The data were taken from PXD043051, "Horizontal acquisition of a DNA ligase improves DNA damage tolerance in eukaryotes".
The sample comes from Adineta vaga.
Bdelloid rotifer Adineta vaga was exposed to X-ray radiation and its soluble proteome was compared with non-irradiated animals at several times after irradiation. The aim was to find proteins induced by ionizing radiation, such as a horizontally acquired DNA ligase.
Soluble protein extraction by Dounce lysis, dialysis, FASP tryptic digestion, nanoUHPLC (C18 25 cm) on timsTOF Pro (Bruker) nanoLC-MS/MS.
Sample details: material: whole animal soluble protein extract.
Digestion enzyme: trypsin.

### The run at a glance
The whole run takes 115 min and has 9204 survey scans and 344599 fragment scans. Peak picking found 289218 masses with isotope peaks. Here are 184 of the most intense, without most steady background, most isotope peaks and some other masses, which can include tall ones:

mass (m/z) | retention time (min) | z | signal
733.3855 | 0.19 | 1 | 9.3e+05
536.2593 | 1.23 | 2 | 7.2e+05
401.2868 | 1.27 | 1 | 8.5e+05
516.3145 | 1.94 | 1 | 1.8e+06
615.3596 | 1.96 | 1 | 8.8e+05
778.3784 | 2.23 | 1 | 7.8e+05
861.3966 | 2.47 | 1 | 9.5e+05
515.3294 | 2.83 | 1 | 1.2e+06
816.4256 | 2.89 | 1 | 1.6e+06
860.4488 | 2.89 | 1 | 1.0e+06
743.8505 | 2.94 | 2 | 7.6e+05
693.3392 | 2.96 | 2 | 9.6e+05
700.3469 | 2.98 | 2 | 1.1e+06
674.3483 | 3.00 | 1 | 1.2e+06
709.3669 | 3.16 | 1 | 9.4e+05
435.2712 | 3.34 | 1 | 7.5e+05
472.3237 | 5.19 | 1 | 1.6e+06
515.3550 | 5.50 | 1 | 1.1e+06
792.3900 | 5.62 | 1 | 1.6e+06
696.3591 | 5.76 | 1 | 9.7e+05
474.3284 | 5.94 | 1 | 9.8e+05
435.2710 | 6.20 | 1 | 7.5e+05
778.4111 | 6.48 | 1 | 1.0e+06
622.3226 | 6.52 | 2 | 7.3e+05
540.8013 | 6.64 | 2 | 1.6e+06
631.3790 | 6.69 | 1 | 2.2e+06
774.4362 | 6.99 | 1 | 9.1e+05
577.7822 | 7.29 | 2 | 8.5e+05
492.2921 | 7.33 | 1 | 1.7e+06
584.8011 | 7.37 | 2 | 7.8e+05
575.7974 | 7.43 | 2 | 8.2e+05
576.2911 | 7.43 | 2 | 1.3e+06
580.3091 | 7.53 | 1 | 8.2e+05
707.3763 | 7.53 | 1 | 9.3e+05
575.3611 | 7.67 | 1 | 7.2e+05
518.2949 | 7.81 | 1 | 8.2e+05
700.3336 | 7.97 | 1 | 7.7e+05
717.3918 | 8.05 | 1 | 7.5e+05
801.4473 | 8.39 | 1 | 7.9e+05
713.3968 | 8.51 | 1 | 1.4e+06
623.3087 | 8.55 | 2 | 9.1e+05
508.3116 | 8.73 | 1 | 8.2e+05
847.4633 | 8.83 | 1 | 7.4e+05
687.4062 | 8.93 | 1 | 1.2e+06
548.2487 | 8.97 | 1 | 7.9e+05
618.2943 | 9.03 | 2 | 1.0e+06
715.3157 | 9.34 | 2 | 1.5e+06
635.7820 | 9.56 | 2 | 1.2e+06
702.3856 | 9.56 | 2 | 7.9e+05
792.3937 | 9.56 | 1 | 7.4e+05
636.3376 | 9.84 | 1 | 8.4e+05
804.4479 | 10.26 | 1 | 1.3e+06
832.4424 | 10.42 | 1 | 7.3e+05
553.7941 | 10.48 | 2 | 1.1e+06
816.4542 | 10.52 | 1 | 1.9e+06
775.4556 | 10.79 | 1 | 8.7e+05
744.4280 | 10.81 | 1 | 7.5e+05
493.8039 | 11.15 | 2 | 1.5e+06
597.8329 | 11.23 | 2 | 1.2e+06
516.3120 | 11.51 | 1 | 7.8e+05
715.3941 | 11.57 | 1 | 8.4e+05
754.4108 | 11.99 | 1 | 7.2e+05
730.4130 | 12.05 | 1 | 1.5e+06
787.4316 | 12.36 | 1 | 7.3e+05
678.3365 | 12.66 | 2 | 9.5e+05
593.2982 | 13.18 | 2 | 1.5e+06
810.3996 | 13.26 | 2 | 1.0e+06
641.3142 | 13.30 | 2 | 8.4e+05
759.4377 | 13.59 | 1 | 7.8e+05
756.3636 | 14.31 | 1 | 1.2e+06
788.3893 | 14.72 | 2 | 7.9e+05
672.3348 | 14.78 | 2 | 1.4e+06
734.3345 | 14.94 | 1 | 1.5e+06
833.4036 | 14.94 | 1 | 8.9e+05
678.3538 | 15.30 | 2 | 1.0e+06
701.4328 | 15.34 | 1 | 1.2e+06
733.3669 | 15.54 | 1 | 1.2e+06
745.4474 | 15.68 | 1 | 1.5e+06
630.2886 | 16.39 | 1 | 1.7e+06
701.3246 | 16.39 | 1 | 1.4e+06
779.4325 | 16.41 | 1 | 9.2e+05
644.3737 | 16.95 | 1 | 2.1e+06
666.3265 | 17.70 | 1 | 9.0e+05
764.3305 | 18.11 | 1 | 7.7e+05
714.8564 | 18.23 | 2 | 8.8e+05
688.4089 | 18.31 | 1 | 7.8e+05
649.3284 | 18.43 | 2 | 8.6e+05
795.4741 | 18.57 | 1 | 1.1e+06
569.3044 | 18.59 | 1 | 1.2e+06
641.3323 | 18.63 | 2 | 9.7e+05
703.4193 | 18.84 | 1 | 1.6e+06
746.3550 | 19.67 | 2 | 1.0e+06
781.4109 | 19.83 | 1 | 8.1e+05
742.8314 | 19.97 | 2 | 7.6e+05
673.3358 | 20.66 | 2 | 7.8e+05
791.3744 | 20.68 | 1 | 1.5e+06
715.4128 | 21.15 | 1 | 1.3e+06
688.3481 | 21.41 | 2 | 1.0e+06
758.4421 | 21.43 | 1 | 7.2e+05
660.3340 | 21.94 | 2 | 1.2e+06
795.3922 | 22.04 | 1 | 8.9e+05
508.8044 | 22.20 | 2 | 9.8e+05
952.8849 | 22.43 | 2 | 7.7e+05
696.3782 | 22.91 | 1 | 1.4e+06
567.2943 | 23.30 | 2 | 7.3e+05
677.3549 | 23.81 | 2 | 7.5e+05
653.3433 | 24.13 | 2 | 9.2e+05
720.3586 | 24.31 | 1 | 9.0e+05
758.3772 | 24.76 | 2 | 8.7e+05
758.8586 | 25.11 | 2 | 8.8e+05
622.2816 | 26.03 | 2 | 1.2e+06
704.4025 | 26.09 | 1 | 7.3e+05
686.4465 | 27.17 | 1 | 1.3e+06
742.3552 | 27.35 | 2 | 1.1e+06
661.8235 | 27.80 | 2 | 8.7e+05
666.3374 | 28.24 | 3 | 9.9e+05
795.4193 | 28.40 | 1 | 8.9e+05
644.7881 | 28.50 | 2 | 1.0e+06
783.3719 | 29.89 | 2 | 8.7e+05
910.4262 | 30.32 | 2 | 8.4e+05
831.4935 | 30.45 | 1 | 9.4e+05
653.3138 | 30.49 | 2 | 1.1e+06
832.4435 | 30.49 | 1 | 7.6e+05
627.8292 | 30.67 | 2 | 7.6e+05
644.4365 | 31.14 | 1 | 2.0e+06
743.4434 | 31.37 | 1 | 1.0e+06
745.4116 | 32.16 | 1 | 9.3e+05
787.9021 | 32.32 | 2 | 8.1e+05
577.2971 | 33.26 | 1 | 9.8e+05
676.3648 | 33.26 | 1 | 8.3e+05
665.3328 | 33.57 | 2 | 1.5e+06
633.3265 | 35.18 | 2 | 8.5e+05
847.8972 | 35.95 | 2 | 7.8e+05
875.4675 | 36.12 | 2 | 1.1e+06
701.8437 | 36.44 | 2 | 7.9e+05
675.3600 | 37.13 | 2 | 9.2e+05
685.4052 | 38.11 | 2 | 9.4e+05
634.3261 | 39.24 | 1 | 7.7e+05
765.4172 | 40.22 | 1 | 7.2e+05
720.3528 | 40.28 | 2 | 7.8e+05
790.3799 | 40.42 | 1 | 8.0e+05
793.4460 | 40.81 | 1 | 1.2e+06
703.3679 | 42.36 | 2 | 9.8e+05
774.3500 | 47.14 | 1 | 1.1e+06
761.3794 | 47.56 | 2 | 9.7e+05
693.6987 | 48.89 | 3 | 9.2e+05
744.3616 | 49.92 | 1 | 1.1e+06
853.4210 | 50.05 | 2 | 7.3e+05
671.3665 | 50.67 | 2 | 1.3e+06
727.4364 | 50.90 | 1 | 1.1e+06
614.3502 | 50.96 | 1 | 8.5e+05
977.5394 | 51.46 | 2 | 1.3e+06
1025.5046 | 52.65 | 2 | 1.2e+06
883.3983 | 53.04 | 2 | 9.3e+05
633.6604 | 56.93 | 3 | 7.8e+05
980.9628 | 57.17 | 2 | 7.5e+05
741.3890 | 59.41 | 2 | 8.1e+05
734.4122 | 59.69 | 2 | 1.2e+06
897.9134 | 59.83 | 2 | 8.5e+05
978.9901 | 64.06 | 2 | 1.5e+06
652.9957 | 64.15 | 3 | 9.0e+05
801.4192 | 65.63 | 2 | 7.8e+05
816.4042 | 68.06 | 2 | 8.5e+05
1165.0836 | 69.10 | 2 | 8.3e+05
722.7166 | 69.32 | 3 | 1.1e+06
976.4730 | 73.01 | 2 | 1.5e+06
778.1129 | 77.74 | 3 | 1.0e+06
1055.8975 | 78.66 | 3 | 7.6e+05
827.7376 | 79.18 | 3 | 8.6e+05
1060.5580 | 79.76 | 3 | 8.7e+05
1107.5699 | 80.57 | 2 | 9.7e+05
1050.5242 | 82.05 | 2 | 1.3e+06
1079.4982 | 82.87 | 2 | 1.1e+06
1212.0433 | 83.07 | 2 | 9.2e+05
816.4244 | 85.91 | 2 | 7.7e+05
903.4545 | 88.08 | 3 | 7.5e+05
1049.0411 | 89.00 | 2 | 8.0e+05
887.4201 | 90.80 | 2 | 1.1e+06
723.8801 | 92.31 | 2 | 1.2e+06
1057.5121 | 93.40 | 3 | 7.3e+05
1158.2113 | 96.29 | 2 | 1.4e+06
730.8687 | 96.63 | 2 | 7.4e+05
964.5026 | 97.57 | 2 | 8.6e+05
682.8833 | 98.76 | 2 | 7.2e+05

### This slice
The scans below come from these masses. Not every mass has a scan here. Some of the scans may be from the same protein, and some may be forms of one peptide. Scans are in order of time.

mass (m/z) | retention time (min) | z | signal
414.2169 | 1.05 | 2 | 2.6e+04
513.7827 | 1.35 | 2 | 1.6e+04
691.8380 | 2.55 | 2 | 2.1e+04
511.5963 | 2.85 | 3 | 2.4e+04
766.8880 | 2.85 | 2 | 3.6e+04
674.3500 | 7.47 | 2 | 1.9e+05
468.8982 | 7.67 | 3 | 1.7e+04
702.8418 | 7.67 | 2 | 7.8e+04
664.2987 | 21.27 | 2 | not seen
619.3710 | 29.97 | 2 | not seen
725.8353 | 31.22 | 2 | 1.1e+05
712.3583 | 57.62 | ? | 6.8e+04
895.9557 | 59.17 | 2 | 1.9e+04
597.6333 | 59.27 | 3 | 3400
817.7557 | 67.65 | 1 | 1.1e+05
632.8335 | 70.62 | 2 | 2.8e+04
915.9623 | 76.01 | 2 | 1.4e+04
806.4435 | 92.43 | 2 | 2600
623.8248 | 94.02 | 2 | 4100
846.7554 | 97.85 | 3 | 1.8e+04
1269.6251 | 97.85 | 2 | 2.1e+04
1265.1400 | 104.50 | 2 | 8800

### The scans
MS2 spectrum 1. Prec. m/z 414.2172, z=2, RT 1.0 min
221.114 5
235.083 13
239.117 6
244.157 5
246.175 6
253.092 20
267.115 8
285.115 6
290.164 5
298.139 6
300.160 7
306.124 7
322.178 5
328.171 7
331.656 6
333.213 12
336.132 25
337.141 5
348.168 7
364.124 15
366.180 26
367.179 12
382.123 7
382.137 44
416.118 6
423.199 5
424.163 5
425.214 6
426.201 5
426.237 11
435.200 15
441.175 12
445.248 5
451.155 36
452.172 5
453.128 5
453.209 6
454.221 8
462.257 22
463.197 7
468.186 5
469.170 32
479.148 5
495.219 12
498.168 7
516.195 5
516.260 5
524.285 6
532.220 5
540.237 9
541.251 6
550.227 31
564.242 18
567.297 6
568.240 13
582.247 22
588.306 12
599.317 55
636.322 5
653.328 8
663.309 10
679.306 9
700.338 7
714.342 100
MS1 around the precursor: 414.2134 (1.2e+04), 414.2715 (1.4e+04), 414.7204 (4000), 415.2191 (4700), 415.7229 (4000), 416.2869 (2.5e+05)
Best match: IDHESVK
P(correct): 0.75
Runners-up: other, probability 0.25
Source protein: EF-hand domain-containing protein (IZO911_LOCUS19646, A0A814NIB9, Adineta steineri), if the peptide is right
What each peak is: 333.21 [y3]; 462.26 [y4]; 599.32 [y5]; 300.16 [y5++]; 714.34 [y6]; 366.18 [b3]; 495.22 [b4]; 582.25 [b5]; 348.17 [b3-H2O]; 564.24 [b5-H2O]; 663.31 [b6-H2O]; 364.12 [internal DHE-H2O]; 382.14 [internal DHE]; 453.21 [internal HESV]; 469.17 [internal DHES]

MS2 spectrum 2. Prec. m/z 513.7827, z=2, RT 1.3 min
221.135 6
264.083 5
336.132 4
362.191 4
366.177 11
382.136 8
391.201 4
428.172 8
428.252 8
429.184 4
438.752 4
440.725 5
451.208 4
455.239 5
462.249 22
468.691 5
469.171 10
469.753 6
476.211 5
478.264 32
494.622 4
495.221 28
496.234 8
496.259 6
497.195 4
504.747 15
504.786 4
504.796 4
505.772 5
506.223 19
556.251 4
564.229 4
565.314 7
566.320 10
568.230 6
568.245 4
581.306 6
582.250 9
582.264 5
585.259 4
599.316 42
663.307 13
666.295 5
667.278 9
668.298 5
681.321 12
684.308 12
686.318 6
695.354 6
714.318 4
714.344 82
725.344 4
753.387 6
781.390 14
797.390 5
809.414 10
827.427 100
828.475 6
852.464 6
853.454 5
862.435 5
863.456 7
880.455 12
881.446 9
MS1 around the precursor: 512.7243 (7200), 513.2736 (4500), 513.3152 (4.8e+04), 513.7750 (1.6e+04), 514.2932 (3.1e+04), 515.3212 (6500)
Best match: AKIDHESVK
P(correct): 0.99
Source protein: EF-hand domain-containing protein (IZO911_LOCUS19646, A0A814NIB9, Adineta steineri)
What each peak is: 599.32 [y5]; 714.34 [y6]; 827.43 [y7]; 478.26 [y8++]; 428.25 [b4]; 565.31 [b5]; 781.39 [b7]; 391.20 [b7++]; 880.46 [b8]; 440.73 [b8++]; 581.31 [y5-H2O]; 809.41 [y7-H2O]; 469.75 [y8-NH3++]; 862.44 [b8-H2O]; 753.39 [a7]; 852.46 [a8]; 504.79 [precursor-H2O++]; 366.18 [internal IDH]; 382.14 [internal DHE]; 469.17 [internal DHES]; 495.22 [internal IDHE]

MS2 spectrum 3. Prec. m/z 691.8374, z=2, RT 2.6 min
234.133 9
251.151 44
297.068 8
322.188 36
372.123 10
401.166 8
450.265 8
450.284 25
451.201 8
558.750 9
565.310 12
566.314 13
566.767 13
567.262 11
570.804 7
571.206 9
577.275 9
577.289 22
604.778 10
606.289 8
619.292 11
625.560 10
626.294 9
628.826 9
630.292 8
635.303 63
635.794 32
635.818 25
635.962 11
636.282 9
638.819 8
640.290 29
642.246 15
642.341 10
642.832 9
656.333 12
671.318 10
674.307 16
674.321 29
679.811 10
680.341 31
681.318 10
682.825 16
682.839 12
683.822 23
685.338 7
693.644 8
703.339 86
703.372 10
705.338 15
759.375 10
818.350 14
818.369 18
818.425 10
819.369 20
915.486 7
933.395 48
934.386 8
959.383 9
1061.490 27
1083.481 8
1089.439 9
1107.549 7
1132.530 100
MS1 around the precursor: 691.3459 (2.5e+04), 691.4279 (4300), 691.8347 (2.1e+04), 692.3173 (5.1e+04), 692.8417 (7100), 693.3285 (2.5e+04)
Best match: LHAKDDPENTSR
P(correct): 0.99
Source protein: a variant or close relative of EF-hand domain-containing protein (IZO911_LOCUS19646, A0A814NIB9, Adineta steineri)
What each peak is: 606.29 [y5]; 703.34 [y6]; 818.37 [y7]; 933.40 [y8]; 1061.49 [y9]; 1132.53 [y10]; 566.77 [y10++]; 635.30 [y11++]; 251.15 [b2]; 322.19 [b3]; 450.28 [b4]; 565.31 [b5]; 680.34 [b6]; 604.78 [b11++]; 626.29 [y11-H2O++]; 759.38 [b7-H2O]

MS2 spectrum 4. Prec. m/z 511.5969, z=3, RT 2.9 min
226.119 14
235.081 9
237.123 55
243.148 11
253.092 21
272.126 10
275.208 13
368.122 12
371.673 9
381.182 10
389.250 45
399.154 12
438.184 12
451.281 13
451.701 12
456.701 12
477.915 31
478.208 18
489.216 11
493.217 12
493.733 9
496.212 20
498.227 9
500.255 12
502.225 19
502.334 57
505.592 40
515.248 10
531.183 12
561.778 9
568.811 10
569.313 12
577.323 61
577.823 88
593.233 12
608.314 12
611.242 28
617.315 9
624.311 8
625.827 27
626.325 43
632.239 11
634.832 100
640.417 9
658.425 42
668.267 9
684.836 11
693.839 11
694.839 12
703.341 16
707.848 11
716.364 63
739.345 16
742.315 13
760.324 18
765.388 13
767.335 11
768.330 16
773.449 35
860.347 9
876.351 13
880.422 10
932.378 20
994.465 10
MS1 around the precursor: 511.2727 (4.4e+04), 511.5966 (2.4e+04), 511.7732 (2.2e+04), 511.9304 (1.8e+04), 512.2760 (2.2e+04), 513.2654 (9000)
Best match: TYDHDKDGVINKK
P(correct): 0.99
Source protein: EF-hand domain-containing protein (IZO911_LOCUS19646, A0A814NIB9, Adineta steineri)
What each peak is: 275.21 [y2]; 389.25 [y3]; 502.33 [y4]; 658.43 [y6]; 773.45 [y7]; 451.28 [y8++]; 577.32 [y10++]; 634.83 [y11++]; 716.36 [y12++]; 477.92 [y12+++]; 632.24 [b5]; 760.32 [b6]; 438.18 [b7++]; 932.38 [b8]; 693.84 [b12++]; 568.81 [y10-NH3++]; 625.83 [y11-H2O++]; 626.33 [y11-NH3++]; 707.85 [y12-NH3++]; 742.32 [b6-H2O]; 684.84 [b12-H2O++]; 237.12 [a2]; 505.59 [precursor-H2O+++]; 253.09 [internal DH]; 272.13 [internal DGV]; 368.12 [internal DHD]; 496.21 [internal DHDK]; 531.18 [internal YDHD]; 569.31 [y10-NH3++ iso1]

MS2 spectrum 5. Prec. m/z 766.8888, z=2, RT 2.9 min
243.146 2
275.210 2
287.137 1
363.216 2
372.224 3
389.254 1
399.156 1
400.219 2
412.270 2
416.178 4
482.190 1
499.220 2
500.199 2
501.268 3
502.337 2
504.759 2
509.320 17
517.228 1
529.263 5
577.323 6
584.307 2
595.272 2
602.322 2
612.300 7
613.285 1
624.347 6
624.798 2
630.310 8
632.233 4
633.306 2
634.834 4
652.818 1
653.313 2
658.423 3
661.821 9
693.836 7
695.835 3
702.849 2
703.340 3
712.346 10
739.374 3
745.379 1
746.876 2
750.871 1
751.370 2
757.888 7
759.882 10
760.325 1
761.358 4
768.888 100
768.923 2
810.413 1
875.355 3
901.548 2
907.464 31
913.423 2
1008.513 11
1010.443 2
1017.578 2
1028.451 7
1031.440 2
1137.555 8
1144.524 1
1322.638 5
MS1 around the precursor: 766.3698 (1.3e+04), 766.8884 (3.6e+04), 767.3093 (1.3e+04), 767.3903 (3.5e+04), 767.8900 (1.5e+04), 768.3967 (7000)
The same neutral mass as scan 4, at another charge and at about the same time. Shared peaks include scan 4's b6, b12++, y2, y3, y4, y6, y10++ and y11++.
Best match: TYDHDKDGVINKK
P(correct): 0.90
Source protein: EF-hand domain-containing protein (IZO911_LOCUS19646, A0A814NIB9, Adineta steineri)
What each peak is: 275.21 [y2]; 389.25 [y3]; 502.34 [y4]; 658.42 [y6]; 901.55 [y8]; 577.32 [y10++]; 634.83 [y11++]; 632.23 [b5]; 760.33 [b6]; 875.36 [b7]; 1031.44 [b9]; 1144.52 [b10]; 693.84 [b12++]; 372.22 [y3-NH3]; 757.89 [precursor-H2O++]

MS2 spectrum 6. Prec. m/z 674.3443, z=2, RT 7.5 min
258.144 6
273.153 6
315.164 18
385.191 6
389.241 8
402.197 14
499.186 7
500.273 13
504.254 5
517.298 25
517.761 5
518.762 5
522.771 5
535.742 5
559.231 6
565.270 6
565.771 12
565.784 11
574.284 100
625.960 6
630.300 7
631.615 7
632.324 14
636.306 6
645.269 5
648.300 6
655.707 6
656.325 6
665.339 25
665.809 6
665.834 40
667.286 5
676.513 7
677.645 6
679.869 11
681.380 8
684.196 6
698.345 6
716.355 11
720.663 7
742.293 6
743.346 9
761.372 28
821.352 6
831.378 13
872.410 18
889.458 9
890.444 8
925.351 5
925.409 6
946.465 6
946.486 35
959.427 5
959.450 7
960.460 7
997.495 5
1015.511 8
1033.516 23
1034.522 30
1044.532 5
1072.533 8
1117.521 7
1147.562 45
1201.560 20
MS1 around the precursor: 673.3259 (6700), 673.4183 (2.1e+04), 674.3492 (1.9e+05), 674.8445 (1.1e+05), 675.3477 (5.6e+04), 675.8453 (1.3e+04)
Best match: SINSGKEDQIEK
P(correct): 0.99
Source protein: EF-hand domain-containing protein (IZO911_LOCUS19646, A0A814NIB9, Adineta steineri)
What each peak is: 389.24 [y3]; 517.30 [y4]; 632.32 [y5]; 761.37 [y6]; 889.46 [y7]; 946.49 [y8]; 1033.52 [y9]; 1147.56 [y10]; 574.28 [y10++]; 315.16 [b3]; 402.20 [b4]; 716.36 [b7]; 831.38 [b8]; 959.45 [b9]; 1072.53 [b10]; 1201.56 [b11]; 258.14 [y2-H2O]; 500.27 [y4-NH3]; 743.35 [y6-H2O]; 1015.51 [y9-H2O]; 565.27 [y10-H2O++]; 565.77 [y10-NH3++]; 698.35 [b7-H2O]; 1044.53 [a10]; 665.34 [precursor-H2O++]; 665.83 [precursor-NH3++]; 960.46 [b9 iso1]

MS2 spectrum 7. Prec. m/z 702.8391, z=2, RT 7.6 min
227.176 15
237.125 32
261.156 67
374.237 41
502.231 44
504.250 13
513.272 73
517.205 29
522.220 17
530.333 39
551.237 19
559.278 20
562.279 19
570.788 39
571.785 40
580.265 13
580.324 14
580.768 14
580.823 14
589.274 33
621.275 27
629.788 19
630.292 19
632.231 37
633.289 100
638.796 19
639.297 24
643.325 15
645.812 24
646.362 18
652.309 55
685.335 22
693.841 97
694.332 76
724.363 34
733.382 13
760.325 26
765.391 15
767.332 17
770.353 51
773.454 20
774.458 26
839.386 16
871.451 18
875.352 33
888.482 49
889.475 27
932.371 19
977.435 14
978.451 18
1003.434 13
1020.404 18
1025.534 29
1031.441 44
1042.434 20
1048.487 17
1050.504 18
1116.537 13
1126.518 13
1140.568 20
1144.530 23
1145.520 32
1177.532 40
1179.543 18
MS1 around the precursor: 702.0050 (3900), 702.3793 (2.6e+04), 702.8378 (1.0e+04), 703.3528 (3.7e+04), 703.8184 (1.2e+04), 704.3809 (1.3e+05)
Relative to scan 5, the neutral mass is about 128.10 Da lighter. Shared peaks include scan 5's b5, b6, b7, b9 and b10. Shifted by that mass, divided by the ion's charge: scan 5's b12++ to 629.79 (b11++ here), y3 to 261.16 (y2 here), y4 to 374.24 (y3 here), y6 to 530.33 (y5 here), y8 to 773.45 (y7 here).
Best match: TYDHDKDGVINK
P(correct): 0.99
Source protein: EF-hand domain-containing protein (IZO911_LOCUS19646, A0A814NIB9, Adineta steineri)
What each peak is: 261.16 [y2]; 374.24 [y3]; 530.33 [y5]; 773.45 [y7]; 888.48 [y8]; 1025.53 [y9]; 513.27 [y9++]; 1140.57 [y10]; 570.79 [y10++]; 652.31 [y11++]; 517.21 [b4]; 632.23 [b5]; 760.33 [b6]; 875.35 [b7]; 932.37 [b8]; 1031.44 [b9]; 1144.53 [b10]; 629.79 [b11++]; 871.45 [y8-NH3]; 562.28 [y10-NH3++]; 643.33 [y11-H2O++]; 1126.52 [b10-H2O]; 621.28 [b11-NH3++]; 237.13 [a2]; 1116.54 [a10]; 693.84 [precursor-H2O++]; 694.33 [precursor-NH3++]; 630.29 [b11++ iso1]

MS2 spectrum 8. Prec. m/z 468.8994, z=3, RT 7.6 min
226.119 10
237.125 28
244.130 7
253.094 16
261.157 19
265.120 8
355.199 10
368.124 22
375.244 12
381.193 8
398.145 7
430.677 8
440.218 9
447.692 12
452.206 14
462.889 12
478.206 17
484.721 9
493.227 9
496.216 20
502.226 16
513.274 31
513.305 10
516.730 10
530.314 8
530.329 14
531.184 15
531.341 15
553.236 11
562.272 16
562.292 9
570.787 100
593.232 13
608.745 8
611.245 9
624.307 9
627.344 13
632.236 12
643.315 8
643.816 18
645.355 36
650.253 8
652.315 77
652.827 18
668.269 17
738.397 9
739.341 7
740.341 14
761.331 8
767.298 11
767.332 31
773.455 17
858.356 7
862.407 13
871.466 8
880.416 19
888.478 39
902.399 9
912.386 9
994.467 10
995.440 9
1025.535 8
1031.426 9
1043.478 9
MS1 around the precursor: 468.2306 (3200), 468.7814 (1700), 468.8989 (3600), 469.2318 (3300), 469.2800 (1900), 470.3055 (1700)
Same neutral mass as scan 7, in a different charge state and at about the same time. Recurring here: that scan's y2, y5, y7, y8, y9, y9++, y10++ and y11++.
Best match: TYDHDKDGVINK
P(correct): 0.99
Source protein: EF-hand domain-containing protein (IZO911_LOCUS19646, A0A814NIB9, Adineta steineri)
What each peak is: 261.16 [y2]; 530.33 [y5]; 645.36 [y6]; 773.46 [y7]; 888.48 [y8]; 1025.54 [y9]; 513.27 [y9++]; 570.79 [y10++]; 652.32 [y11++]; 265.12 [b2]; 632.24 [b5]; 1031.43 [b9]; 244.13 [y2-NH3]; 513.31 [y5-NH3]; 627.34 [y6-H2O]; 871.47 [y8-NH3]; 562.27 [y10-NH3++]; 643.32 [y11-H2O++]; 643.82 [y11-NH3++]; 237.13 [a2]; 462.89 [precursor-H2O+++]; 253.09 [internal DH]; 496.22 [internal DHDK]; 531.18 [internal YDHD]

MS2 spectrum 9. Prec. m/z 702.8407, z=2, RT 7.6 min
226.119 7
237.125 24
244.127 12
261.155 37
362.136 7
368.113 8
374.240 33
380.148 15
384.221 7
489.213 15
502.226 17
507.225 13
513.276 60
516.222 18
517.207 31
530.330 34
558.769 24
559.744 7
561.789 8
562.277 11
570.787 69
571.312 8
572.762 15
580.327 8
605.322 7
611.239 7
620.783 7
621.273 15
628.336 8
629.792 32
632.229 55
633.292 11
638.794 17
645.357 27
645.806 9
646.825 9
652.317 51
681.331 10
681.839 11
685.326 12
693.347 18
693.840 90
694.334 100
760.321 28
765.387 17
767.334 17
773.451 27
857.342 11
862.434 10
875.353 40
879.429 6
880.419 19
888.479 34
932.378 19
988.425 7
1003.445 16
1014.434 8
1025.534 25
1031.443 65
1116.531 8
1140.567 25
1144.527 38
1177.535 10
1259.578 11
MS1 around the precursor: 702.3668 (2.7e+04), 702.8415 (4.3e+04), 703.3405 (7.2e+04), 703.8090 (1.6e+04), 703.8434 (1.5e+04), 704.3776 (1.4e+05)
The same precursor as scan 7 and at about the same time. Shared peaks include scan 7's y5, y7, y8, y9, y9++, y10, y10++ and y11++.
Best match: TYDHDKDGVINK
P(correct): 0.99
Source protein: EF-hand domain-containing protein (IZO911_LOCUS19646, A0A814NIB9, Adineta steineri)
What each peak is: 261.16 [y2]; 374.24 [y3]; 530.33 [y5]; 645.36 [y6]; 773.45 [y7]; 888.48 [y8]; 1025.53 [y9]; 513.28 [y9++]; 1140.57 [y10]; 570.79 [y10++]; 652.32 [y11++]; 380.15 [b3]; 517.21 [b4]; 632.23 [b5]; 760.32 [b6]; 875.35 [b7]; 932.38 [b8]; 1031.44 [b9]; 516.22 [b9++]; 1144.53 [b10]; 572.76 [b10++]; 629.79 [b11++]; 244.13 [y2-NH3]; 628.34 [y6-NH3]; 561.79 [y10-H2O++]; 562.28 [y10-NH3++]; 362.14 [b3-H2O]; 857.34 [b7-H2O]; 507.23 [b9-H2O++]; 620.78 [b11-H2O++]; 621.27 [b11-NH3++]; 237.13 [a2]; 489.21 [a4]; 1003.45 [a9]; 1116.53 [a10]; 693.84 [precursor-H2O++]; 694.33 [precursor-NH3++]

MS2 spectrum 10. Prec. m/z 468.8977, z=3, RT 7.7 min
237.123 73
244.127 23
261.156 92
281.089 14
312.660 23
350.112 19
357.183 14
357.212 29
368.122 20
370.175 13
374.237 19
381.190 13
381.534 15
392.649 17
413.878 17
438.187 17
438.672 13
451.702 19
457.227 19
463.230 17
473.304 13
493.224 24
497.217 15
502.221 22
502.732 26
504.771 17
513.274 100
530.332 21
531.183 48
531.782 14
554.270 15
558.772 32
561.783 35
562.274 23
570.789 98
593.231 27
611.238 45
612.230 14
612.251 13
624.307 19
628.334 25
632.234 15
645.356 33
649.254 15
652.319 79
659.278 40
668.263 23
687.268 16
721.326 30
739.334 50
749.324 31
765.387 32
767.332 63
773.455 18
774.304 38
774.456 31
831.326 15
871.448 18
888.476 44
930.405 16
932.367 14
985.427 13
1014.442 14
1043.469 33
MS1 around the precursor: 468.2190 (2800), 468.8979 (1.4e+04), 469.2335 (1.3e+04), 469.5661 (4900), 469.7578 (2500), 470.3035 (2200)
Same neutral mass as scan 9, at another charge and at about the same time. Shared peaks include that scan's y3, y5, y6, y7, y8, y9++, y10++ and y11++.
Best match: TYDHDKDGVINK
P(correct): 0.99
Source protein: EF-hand domain-containing protein (IZO911_LOCUS19646, A0A814NIB9, Adineta steineri)
What each peak is: 261.16 [y2]; 374.24 [y3]; 473.30 [y4]; 530.33 [y5]; 645.36 [y6]; 773.46 [y7]; 888.48 [y8]; 513.27 [y9++]; 570.79 [y10++]; 652.32 [y11++]; 632.23 [b5]; 438.19 [b7++]; 932.37 [b8]; 244.13 [y2-NH3]; 357.21 [y3-NH3]; 628.33 [y6-NH3]; 871.45 [y8-NH3]; 561.78 [y10-H2O++]; 562.27 [y10-NH3++]; 237.12 [a2]; 368.12 [internal DHD]; 381.19 [internal HDK]; 531.18 [internal YDHD]

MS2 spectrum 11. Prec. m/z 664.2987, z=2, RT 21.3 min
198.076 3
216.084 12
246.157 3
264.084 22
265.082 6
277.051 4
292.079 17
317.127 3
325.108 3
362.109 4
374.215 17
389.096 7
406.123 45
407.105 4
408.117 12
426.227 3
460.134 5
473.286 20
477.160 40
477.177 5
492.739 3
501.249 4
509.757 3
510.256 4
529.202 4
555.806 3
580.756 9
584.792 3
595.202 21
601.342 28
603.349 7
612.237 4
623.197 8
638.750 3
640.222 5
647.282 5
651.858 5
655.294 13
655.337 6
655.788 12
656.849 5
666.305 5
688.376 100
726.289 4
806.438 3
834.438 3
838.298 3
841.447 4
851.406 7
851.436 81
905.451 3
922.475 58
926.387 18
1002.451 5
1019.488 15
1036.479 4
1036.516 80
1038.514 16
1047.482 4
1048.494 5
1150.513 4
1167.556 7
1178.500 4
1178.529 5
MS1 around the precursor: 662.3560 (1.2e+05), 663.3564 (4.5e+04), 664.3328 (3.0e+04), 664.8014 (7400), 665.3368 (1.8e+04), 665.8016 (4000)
Best match: C(+57.02)MNAYSQVQAR
P(correct): 0.99
Source protein: Small ribosomal subunit protein eS1 (EDS130_LOCUS25628, A0A814WRY6, Adineta ricciae)
What each peak is: 246.16 [y2]; 374.22 [y3]; 473.29 [y4]; 601.34 [y5]; 688.38 [y6]; 851.44 [y7]; 426.23 [y7++]; 922.48 [y8]; 1036.52 [y9]; 1167.56 [y10]; 292.08 [b2]; 406.12 [b3]; 477.16 [b4]; 640.22 [b5]; 905.45 [y8-NH3]; 1019.49 [y9-NH3]; 509.76 [y9-H2O++]; 510.26 [y9-NH3++]; 389.10 [b3-NH3]; 460.13 [b4-NH3]; 623.20 [b5-NH3]; 264.08 [a2]; 655.29 [precursor-H2O++]; 655.79 [precursor-NH3++]; 317.13 [internal MNA]

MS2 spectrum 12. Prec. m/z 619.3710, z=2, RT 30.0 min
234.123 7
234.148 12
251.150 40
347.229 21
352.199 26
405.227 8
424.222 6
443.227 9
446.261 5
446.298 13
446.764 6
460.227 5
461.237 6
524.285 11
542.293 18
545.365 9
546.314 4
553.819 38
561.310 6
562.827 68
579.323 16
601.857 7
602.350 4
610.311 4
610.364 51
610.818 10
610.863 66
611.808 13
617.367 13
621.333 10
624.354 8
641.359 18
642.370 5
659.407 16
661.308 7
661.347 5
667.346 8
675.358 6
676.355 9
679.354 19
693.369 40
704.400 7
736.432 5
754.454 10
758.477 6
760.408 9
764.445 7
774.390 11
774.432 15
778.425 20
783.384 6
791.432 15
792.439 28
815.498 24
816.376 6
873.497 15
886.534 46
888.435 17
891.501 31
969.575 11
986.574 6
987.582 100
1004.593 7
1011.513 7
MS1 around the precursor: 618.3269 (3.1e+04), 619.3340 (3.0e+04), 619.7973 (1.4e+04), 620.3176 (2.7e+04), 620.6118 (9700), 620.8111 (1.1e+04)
Best match: LHTAGVNVVLSK
P(correct): 0.75
Runners-up: other, probability 0.25
What each peak is: 234.15 [y2]; 347.23 [y3]; 446.30 [y4]; 545.37 [y5]; 659.41 [y6]; 758.48 [y7]; 815.50 [y8]; 886.53 [y9]; 987.58 [y10]; 562.83 [y11++]; 251.15 [b2]; 352.20 [b3]; 579.32 [b6]; 693.37 [b7]; 792.44 [b8]; 891.50 [b9]; 446.26 [b9++]; 1004.59 [b10]; 546.31 [b11++]; 969.58 [y10-H2O]; 553.82 [y11-H2O++]; 405.23 [b4-H2O]; 561.31 [b6-H2O]; 675.36 [b7-H2O]; 774.43 [b8-H2O]; 873.50 [b9-H2O]; 986.57 [b10-H2O]; 764.45 [a8]; 610.36 [precursor-H2O++]; 610.86 [precursor-H2O++ iso1]

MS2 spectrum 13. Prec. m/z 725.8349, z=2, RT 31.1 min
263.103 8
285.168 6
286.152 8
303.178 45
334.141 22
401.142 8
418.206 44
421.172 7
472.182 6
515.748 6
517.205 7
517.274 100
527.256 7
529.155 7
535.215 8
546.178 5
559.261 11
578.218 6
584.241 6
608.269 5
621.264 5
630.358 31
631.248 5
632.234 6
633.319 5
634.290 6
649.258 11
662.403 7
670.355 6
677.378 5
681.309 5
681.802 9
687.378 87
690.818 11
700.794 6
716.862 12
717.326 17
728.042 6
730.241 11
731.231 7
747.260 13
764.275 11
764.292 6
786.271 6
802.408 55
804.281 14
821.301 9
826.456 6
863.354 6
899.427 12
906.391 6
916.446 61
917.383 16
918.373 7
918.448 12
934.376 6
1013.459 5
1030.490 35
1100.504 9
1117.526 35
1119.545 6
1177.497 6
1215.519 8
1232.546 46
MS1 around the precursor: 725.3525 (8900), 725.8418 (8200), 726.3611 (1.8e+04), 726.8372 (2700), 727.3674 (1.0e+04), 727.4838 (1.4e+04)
Best match: AFDSNNDGIVDQR
P(correct): 0.99
Source protein: EF-hand domain-containing protein (IZO911_LOCUS19646, A0A814NIB9, Adineta steineri)
What each peak is: 303.18 [y2]; 418.21 [y3]; 517.27 [y4]; 630.36 [y5]; 687.38 [y6]; 802.41 [y7]; 916.45 [y8]; 1030.49 [y9]; 515.75 [y9++]; 1117.53 [y10]; 559.26 [y10++]; 1232.55 [y11]; 334.14 [b3]; 421.17 [b4]; 535.22 [b5]; 649.26 [b6]; 764.29 [b7]; 821.30 [b8]; 934.38 [b9]; 285.17 [y2-H2O]; 286.15 [y2-NH3]; 670.36 [y6-NH3]; 899.43 [y8-NH3]; 1013.46 [y9-NH3]; 1100.50 [y10-NH3]; 1215.52 [y11-NH3]; 608.27 [y11-NH3++]; 681.31 [y12-H2O++]; 681.80 [y12-NH3++]; 517.21 [b5-H2O]; 631.25 [b6-H2O]; 632.23 [b6-NH3]; 747.26 [b7-NH3]; 804.28 [b8-NH3]; 621.26 [a6]; 906.39 [a9]; 717.33 [precursor-NH3++]; 263.10 [internal FD]; 401.14 [internal NNDG]

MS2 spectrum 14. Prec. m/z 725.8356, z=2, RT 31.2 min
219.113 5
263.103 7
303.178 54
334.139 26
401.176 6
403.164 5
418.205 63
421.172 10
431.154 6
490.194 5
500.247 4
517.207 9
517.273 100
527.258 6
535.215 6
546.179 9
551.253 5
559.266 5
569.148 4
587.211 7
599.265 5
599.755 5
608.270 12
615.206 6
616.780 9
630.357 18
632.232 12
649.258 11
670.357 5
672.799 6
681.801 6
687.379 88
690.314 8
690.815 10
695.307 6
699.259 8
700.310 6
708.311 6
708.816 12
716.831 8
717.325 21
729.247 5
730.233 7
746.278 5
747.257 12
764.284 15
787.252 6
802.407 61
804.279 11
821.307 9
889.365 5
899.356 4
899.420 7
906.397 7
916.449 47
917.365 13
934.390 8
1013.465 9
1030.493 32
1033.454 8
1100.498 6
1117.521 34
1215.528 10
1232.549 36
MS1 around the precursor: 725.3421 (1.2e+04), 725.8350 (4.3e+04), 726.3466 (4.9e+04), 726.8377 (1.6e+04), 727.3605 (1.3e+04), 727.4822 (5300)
The same precursor as scan 13 and at about the same time. Shared peaks include scan 13's y5, y6, y7, y8, y9, y10, y10++ and y11.
Best match: AFDSNNDGIVDQR
P(correct): 0.99
Source protein: EF-hand domain-containing protein (IZO911_LOCUS19646, A0A814NIB9, Adineta steineri)
What each peak is: 303.18 [y2]; 418.21 [y3]; 517.27 [y4]; 630.36 [y5]; 687.38 [y6]; 802.41 [y7]; 916.45 [y8]; 1030.49 [y9]; 1117.52 [y10]; 559.27 [y10++]; 1232.55 [y11]; 616.78 [y11++]; 690.31 [y12++]; 219.11 [b2]; 334.14 [b3]; 421.17 [b4]; 535.22 [b5]; 649.26 [b6]; 764.28 [b7]; 821.31 [b8]; 934.39 [b9]; 1033.45 [b10]; 401.18 [y3-NH3]; 500.25 [y4-NH3]; 670.36 [y6-NH3]; 899.42 [y8-NH3]; 1013.47 [y9-NH3]; 1100.50 [y10-NH3]; 1215.53 [y11-NH3]; 608.27 [y11-NH3++]; 681.80 [y12-NH3++]; 403.16 [b4-H2O]; 517.21 [b5-H2O]; 632.23 [b6-NH3]; 746.28 [b7-H2O]; 747.26 [b7-NH3]; 804.28 [b8-NH3]; 917.37 [b9-NH3]; 906.40 [a9]; 716.83 [precursor-H2O++]; 717.33 [precursor-NH3++]; 263.10 [internal FD]; 431.15 [internal DSNN]; 690.82 [y12++ iso1]

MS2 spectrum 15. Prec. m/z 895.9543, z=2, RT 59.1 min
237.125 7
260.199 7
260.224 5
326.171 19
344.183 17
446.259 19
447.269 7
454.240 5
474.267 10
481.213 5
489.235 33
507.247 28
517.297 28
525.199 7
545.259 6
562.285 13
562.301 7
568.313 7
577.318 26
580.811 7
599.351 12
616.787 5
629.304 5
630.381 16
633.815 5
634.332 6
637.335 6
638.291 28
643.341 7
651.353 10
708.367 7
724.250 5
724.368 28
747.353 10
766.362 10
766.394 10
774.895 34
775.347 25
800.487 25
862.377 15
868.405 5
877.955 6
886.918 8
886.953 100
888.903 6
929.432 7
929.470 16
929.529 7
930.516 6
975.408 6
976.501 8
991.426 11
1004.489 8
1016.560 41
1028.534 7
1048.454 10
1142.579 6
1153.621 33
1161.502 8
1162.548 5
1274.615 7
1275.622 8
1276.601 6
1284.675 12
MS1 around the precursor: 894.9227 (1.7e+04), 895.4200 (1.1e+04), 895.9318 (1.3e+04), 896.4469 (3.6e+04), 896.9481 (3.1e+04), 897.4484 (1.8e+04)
Best match: ELTYMHSEGILAGELK
P(correct): 0.99
Source protein: Small ribosomal subunit protein eS1 (EDS130_LOCUS25628, A0A814WRY6, Adineta ricciae)
What each peak is: 260.20 [y2]; 446.26 [y4]; 517.30 [y5]; 630.38 [y6]; 800.49 [y8]; 929.53 [y9]; 1016.56 [y10]; 1153.62 [y11]; 577.32 [y11++]; 1284.68 [y12]; 724.37 [y13++]; 774.90 [y14++]; 344.18 [b3]; 507.25 [b4]; 638.29 [b5]; 775.35 [b6]; 862.38 [b7]; 991.43 [b8]; 1048.45 [b9]; 1161.50 [b10]; 1274.62 [b11]; 766.36 [b14++]; 568.31 [y11-H2O++]; 634.33 [y12-NH3++]; 326.17 [b3-H2O]; 489.24 [b4-H2O]; 747.35 [a6]; 886.95 [precursor-H2O++]; 1275.62 [b11 iso1]

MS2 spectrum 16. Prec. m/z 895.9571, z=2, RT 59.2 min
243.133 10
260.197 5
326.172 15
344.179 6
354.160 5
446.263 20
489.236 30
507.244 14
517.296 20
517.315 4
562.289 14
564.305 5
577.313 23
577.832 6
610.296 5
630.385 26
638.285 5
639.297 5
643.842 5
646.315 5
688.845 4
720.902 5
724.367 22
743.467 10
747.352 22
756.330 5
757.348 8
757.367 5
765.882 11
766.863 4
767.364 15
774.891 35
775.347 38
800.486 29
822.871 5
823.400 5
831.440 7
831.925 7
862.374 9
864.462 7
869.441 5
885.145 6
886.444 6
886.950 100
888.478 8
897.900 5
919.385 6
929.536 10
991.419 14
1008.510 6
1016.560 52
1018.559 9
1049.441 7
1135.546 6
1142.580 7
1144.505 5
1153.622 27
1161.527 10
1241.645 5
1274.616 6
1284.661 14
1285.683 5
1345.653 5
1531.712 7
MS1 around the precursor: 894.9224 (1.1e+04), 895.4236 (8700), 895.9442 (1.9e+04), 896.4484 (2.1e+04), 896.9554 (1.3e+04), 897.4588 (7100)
The same precursor as scan 15 and at about the same time. Shared peaks include scan 15's y8, y9, y10, y11, y11++, y12, y13++ and y14++.
Best match: ELTYMHSEGILAGELK
P(correct): 0.99
Source protein: Small ribosomal subunit protein eS1 (EDS130_LOCUS25628, A0A814WRY6, Adineta ricciae)
What each peak is: 260.20 [y2]; 446.26 [y4]; 517.30 [y5]; 630.39 [y6]; 743.47 [y7]; 800.49 [y8]; 929.54 [y9]; 1016.56 [y10]; 1153.62 [y11]; 577.31 [y11++]; 1284.66 [y12]; 724.37 [y13++]; 774.89 [y14++]; 831.44 [y15++]; 243.13 [b2]; 344.18 [b3]; 507.24 [b4]; 638.29 [b5]; 775.35 [b6]; 862.37 [b7]; 991.42 [b8]; 1161.53 [b10]; 1274.62 [b11]; 1345.65 [b12]; 1531.71 [b14]; 765.88 [y14-H2O++]; 326.17 [b3-H2O]; 489.24 [b4-H2O]; 747.35 [a6]; 886.95 [precursor-H2O++]

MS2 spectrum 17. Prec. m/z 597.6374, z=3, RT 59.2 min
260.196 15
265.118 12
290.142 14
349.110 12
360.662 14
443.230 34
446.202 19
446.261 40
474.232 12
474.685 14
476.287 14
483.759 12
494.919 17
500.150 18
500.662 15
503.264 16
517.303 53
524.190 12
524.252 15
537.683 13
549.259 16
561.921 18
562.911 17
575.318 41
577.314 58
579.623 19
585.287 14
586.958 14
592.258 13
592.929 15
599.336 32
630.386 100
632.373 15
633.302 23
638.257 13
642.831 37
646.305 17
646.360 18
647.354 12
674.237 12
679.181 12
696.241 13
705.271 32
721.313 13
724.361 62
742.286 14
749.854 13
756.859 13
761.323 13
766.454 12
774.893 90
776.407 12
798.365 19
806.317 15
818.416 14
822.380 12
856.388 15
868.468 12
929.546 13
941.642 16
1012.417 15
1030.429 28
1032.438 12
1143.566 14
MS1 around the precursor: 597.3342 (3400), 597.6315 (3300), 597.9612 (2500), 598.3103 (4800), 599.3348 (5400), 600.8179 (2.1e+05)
Same neutral mass as scan 15, in a different charge state and at about the same time. Shared peaks include that scan's y2, y4, y5, y6, y9, y11++, y13++ and y14++.
Best match: ELTYMHSEGILAGELK
P(correct): 0.99
Source protein: Small ribosomal subunit protein eS1 (EDS130_LOCUS25628, A0A814WRY6, Adineta ricciae)
What each peak is: 260.20 [y2]; 446.26 [y4]; 517.30 [y5]; 630.39 [y6]; 929.55 [y9]; 577.31 [y11++]; 642.83 [y12++]; 724.36 [y13++]; 774.89 [y14++]; 1030.43 [b9-H2O]

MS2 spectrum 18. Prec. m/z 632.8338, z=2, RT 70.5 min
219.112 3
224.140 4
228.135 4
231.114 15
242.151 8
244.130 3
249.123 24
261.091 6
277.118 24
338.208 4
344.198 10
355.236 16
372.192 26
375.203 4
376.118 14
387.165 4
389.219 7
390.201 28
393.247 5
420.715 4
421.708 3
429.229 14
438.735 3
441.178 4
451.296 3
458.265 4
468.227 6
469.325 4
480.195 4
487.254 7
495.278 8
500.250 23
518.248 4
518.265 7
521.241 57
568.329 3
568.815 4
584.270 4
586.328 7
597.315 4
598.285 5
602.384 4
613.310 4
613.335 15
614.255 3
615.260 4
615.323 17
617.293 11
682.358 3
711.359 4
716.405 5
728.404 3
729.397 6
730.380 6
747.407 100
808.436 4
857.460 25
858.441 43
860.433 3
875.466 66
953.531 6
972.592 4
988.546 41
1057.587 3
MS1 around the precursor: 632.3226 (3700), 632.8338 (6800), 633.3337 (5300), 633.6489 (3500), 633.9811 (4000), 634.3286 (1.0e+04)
Best match: EFIQLLMENK
P(correct): 0.99
Source protein: EF-hand domain-containing protein (IZO911_LOCUS19646, A0A814NIB9, Adineta steineri)
What each peak is: 521.24 [y4]; 747.41 [y6]; 988.55 [y8]; 277.12 [b2]; 390.20 [b3]; 518.27 [b4]; 875.47 [b7]; 244.13 [y2-NH3]; 617.29 [y5-NH3]; 729.40 [y6-H2O]; 730.38 [y6-NH3]; 429.23 [y7-H2O++]; 372.19 [b3-H2O]; 500.25 [b4-H2O]; 613.34 [b5-H2O]; 857.46 [b7-H2O]; 858.44 [b7-NH3]; 249.12 [a2]; 242.15 [internal IQ]; 261.09 [internal ME]; 355.24 [internal IQL]; 389.22 [internal FIQ]; 487.25 [internal LLME]

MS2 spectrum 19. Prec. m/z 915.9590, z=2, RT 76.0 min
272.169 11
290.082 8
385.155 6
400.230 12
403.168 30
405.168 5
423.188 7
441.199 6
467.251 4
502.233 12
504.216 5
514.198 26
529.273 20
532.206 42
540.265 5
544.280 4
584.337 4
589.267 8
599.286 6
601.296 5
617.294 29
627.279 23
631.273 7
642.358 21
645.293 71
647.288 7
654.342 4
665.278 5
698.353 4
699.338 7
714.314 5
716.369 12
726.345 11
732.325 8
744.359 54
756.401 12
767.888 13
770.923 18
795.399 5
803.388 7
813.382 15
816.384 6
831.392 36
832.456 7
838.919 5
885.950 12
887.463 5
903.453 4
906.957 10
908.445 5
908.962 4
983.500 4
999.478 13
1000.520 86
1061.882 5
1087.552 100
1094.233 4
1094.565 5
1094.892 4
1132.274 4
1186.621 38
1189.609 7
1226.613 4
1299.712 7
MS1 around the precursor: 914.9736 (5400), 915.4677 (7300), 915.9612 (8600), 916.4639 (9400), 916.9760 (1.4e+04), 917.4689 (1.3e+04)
Best match: ELC(+71.04)DLVSPFNIEQPR
P(correct): 0.70
Runners-up: other, probability 0.30
Source protein: EF-hand domain-containing protein (IZO911_LOCUS19646, A0A814NIB9, Adineta steineri), if the peptide is right
What each peak is: 272.17 [y2]; 400.23 [y3]; 529.27 [y4]; 642.36 [y5]; 756.40 [y6]; 1000.52 [y8]; 1087.55 [y9]; 544.28 [y9++]; 1186.62 [y10]; 1299.71 [y11]; 532.21 [b4]; 645.29 [b5]; 744.36 [b6]; 831.39 [b7]; 983.50 [y8-NH3]; 514.20 [b4-H2O]; 627.28 [b5-H2O]; 726.35 [b6-H2O]; 813.38 [b7-H2O]; 504.22 [a4]; 617.29 [a5]; 716.37 [a6]; 906.96 [precursor-H2O++]; 290.08 [internal C(+71.04)D]; 502.23 [internal C(+71.04)DLV]; 601.30 [internal PFNIE]

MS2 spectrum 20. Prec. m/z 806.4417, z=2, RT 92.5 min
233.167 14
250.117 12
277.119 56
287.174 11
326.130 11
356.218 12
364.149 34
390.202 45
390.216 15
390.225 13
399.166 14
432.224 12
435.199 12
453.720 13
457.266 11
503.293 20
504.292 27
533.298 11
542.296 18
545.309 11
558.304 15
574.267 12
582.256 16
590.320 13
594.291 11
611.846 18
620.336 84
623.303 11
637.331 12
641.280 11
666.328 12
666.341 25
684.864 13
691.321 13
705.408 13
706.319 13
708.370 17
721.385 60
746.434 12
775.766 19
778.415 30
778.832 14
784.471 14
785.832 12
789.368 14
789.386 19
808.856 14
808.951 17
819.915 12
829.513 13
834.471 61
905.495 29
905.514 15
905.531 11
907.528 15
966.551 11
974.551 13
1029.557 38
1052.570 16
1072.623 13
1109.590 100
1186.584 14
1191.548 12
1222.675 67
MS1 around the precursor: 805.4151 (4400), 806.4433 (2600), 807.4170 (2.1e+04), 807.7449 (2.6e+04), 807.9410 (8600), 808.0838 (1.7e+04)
Best match: EFLIGFALTSTGSIR
P(correct): 0.99
Source protein: EF-hand domain-containing protein (IZO911_LOCUS19646, A0A814NIB9, Adineta steineri)
What each peak is: 533.30 [y5]; 620.34 [y6]; 721.39 [y7]; 834.47 [y8]; 905.51 [y9]; 1052.57 [y10]; 1109.59 [y11]; 1222.68 [y12]; 611.85 [y12++]; 277.12 [b2]; 390.20 [b3]; 503.29 [b4]; 778.42 [b7]; 542.30 [b5-H2O]; 974.55 [b9-H2O]

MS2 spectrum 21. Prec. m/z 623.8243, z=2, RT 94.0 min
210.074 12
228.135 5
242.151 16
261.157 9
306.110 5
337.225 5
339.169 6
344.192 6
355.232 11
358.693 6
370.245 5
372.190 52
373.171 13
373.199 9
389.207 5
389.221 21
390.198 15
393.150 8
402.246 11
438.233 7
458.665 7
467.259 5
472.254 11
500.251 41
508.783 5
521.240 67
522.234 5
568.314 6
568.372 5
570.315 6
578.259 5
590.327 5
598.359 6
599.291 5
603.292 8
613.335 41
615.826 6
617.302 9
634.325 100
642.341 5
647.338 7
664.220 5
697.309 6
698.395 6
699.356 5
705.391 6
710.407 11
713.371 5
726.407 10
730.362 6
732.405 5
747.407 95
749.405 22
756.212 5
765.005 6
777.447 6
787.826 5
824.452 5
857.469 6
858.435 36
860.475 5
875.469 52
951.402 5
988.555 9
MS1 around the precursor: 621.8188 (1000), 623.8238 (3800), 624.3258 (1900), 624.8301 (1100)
Relative to scan 18, this peptide measures about 18.02 Da lighter. Recurring here: scan 18's y4, y6 and y8. Shifted by that mass: scan 18's b3 to 372.19, b4 to 500.25.
Best match: (-18.01)-EFIQLLMENK
P(correct): 0.90
Source protein: EF-hand domain-containing protein (IZO911_LOCUS19646, A0A814NIB9, Adineta steineri)
What each peak is: 261.16 [y2]; 390.20 [y3]; 521.24 [y4]; 634.33 [y5]; 747.41 [y6]; 875.47 [y7]; 438.23 [y7++]; 988.56 [y8]; 568.31 [y9++]; 372.19 [b3]; 500.25 [b4]; 613.34 [b5]; 857.47 [b7]; 373.17 [y3-NH3]; 617.30 [y5-NH3]; 858.44 [y7-NH3]; 344.19 [a3]; 472.25 [a4]; 242.15 [internal IQ]; 355.23 [internal IQL]; 389.22 [internal FIQ]

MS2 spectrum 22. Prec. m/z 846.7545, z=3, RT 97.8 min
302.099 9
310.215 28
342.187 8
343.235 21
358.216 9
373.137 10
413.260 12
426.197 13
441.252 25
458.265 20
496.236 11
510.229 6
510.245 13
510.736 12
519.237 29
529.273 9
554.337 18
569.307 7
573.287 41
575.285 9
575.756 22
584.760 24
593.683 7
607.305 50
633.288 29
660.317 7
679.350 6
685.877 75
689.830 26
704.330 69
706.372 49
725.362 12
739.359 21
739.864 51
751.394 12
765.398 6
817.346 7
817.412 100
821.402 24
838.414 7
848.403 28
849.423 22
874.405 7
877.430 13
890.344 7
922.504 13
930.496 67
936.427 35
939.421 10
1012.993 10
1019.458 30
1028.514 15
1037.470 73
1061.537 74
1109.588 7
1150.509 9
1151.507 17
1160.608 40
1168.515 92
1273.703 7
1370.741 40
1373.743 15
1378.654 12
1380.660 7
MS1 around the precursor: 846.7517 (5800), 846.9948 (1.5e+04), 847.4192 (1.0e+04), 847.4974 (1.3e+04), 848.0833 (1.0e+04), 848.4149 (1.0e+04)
Best match: HGPLAMVDDTMPIVMIIMDDPVK
P(correct): 0.99
Source protein: Small ribosomal subunit protein eS1 (EDS130_LOCUS25628, A0A814WRY6, Adineta ricciae)
What each peak is: 343.24 [y3]; 458.27 [y4]; 573.29 [y5]; 704.33 [y6]; 817.41 [y7]; 930.50 [y8]; 1061.54 [y9]; 1160.61 [y10]; 1273.70 [y11]; 1370.74 [y12]; 685.88 [y12++]; 751.39 [y13++]; 607.31 [b6]; 706.37 [b7]; 821.40 [b8]; 936.43 [b9]; 1037.47 [b10]; 519.24 [b10++]; 1168.52 [b11]; 584.76 [b11++]; 633.29 [b12++]; 1378.65 [b13]; 689.83 [b13++]; 739.36 [b14++]; 1019.46 [b10-H2O]; 510.23 [b10-H2O++]; 1150.51 [b11-H2O]; 575.76 [b11-H2O++]; 310.22 [internal PIV]; 342.19 [internal MPI]; 358.22 [internal MII]; 441.25 [internal MPIV]; 554.34 [internal PIVMI]

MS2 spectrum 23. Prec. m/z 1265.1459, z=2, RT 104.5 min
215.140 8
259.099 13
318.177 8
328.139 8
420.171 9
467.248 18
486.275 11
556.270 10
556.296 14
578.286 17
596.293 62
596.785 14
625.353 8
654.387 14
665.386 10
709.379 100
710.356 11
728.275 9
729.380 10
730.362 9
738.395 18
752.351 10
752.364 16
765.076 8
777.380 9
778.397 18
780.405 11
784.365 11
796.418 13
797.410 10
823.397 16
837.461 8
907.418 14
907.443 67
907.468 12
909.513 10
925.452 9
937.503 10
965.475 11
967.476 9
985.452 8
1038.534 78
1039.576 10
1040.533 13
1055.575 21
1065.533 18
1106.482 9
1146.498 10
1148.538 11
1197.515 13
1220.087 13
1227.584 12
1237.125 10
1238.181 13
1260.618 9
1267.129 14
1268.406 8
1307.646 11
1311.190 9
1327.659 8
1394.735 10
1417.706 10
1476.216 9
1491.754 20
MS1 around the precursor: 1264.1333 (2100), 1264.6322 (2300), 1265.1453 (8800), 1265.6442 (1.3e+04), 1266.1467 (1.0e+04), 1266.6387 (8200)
Best match: (-17.03)-QLLEELSELPVMVELASDFLDR
P(correct): 0.90
Source protein: Small ribosomal subunit protein eS1 (EDS130_LOCUS25628, A0A814WRY6, Adineta ricciae)
What each peak is: 752.35 [y6]; 823.40 [y7]; 1065.53 [y9]; 1491.75 [y13]; 467.25 [b4]; 596.29 [b5]; 709.38 [b6]; 796.42 [b7]; 925.45 [b8]; 1038.53 [b9]; 578.29 [b5-H2O]; 778.40 [b7-H2O]; 907.44 [b8-H2O]

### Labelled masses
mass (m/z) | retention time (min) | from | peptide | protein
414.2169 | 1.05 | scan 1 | IDHESVK (uncertain) | EF-hand domain-containing protein (A0A814NIB9), if the peptide is right
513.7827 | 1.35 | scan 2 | AKIDHESVK | EF-hand domain-containing protein (A0A814NIB9)
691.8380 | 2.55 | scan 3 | LHAKDDPENTSR | a variant or close relative of EF-hand domain-containing protein (A0A814NIB9)
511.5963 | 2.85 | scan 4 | TYDHDKDGVINKK | EF-hand domain-containing protein (A0A814NIB9)
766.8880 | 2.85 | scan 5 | TYDHDKDGVINKK | EF-hand domain-containing protein (A0A814NIB9)
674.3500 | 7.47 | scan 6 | SINSGKEDQIEK | EF-hand domain-containing protein (A0A814NIB9)
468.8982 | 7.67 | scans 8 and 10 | TYDHDKDGVINK | EF-hand domain-containing protein (A0A814NIB9)
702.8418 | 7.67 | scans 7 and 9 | TYDHDKDGVINK | EF-hand domain-containing protein (A0A814NIB9)
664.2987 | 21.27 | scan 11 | C(+57.02)MNAYSQVQAR | Small ribosomal subunit protein eS1 (A0A814WRY6)
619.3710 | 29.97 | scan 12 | LHTAGVNVVLSK (uncertain) | -
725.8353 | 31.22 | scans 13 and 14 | AFDSNNDGIVDQR | EF-hand domain-containing protein (A0A814NIB9)
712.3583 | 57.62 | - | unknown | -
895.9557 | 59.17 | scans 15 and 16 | ELTYMHSEGILAGELK | Small ribosomal subunit protein eS1 (A0A814WRY6)
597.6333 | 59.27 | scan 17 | ELTYMHSEGILAGELK | Small ribosomal subunit protein eS1 (A0A814WRY6)
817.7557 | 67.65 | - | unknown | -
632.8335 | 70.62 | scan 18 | EFIQLLMENK | EF-hand domain-containing protein (A0A814NIB9)
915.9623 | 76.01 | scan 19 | ELC(+71.04)DLVSPFNIEQPR (uncertain) | EF-hand domain-containing protein (A0A814NIB9), if the peptide is right
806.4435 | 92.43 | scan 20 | EFLIGFALTSTGSIR | EF-hand domain-containing protein (A0A814NIB9)
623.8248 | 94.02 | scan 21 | (-18.01)-EFIQLLMENK | EF-hand domain-containing protein (A0A814NIB9)
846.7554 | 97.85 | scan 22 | HGPLAMVDDTMPIVMIIMDDPVK | Small ribosomal subunit protein eS1 (A0A814WRY6)
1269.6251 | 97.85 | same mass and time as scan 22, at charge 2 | HGPLAMVDDTMPIVMIIMDDPVK | Small ribosomal subunit protein eS1 (A0A814WRY6)
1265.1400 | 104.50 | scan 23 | (-17.03)-QLLEELSELPVMVELASDFLDR | Small ribosomal subunit protein eS1 (A0A814WRY6)

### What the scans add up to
- Scans 2, 3, 4, 5, 6, 7, 8, 9, 10, 13, 14, 18, 20 and 21: 8 peptides of EF-hand domain-containing protein (IZO911_LOCUS19646, A0A814NIB9, Adineta steineri) or of its close relatives. Scans 1 and 19 may belong here too.
- Scans 11, 15, 16, 17, 22 and 23: 4 peptides of Small ribosomal subunit protein eS1 (EDS130_LOCUS25628, A0A814WRY6, Adineta ricciae). These scans cover residues 662-683, 837-875 and 878-888 of its 957 residues.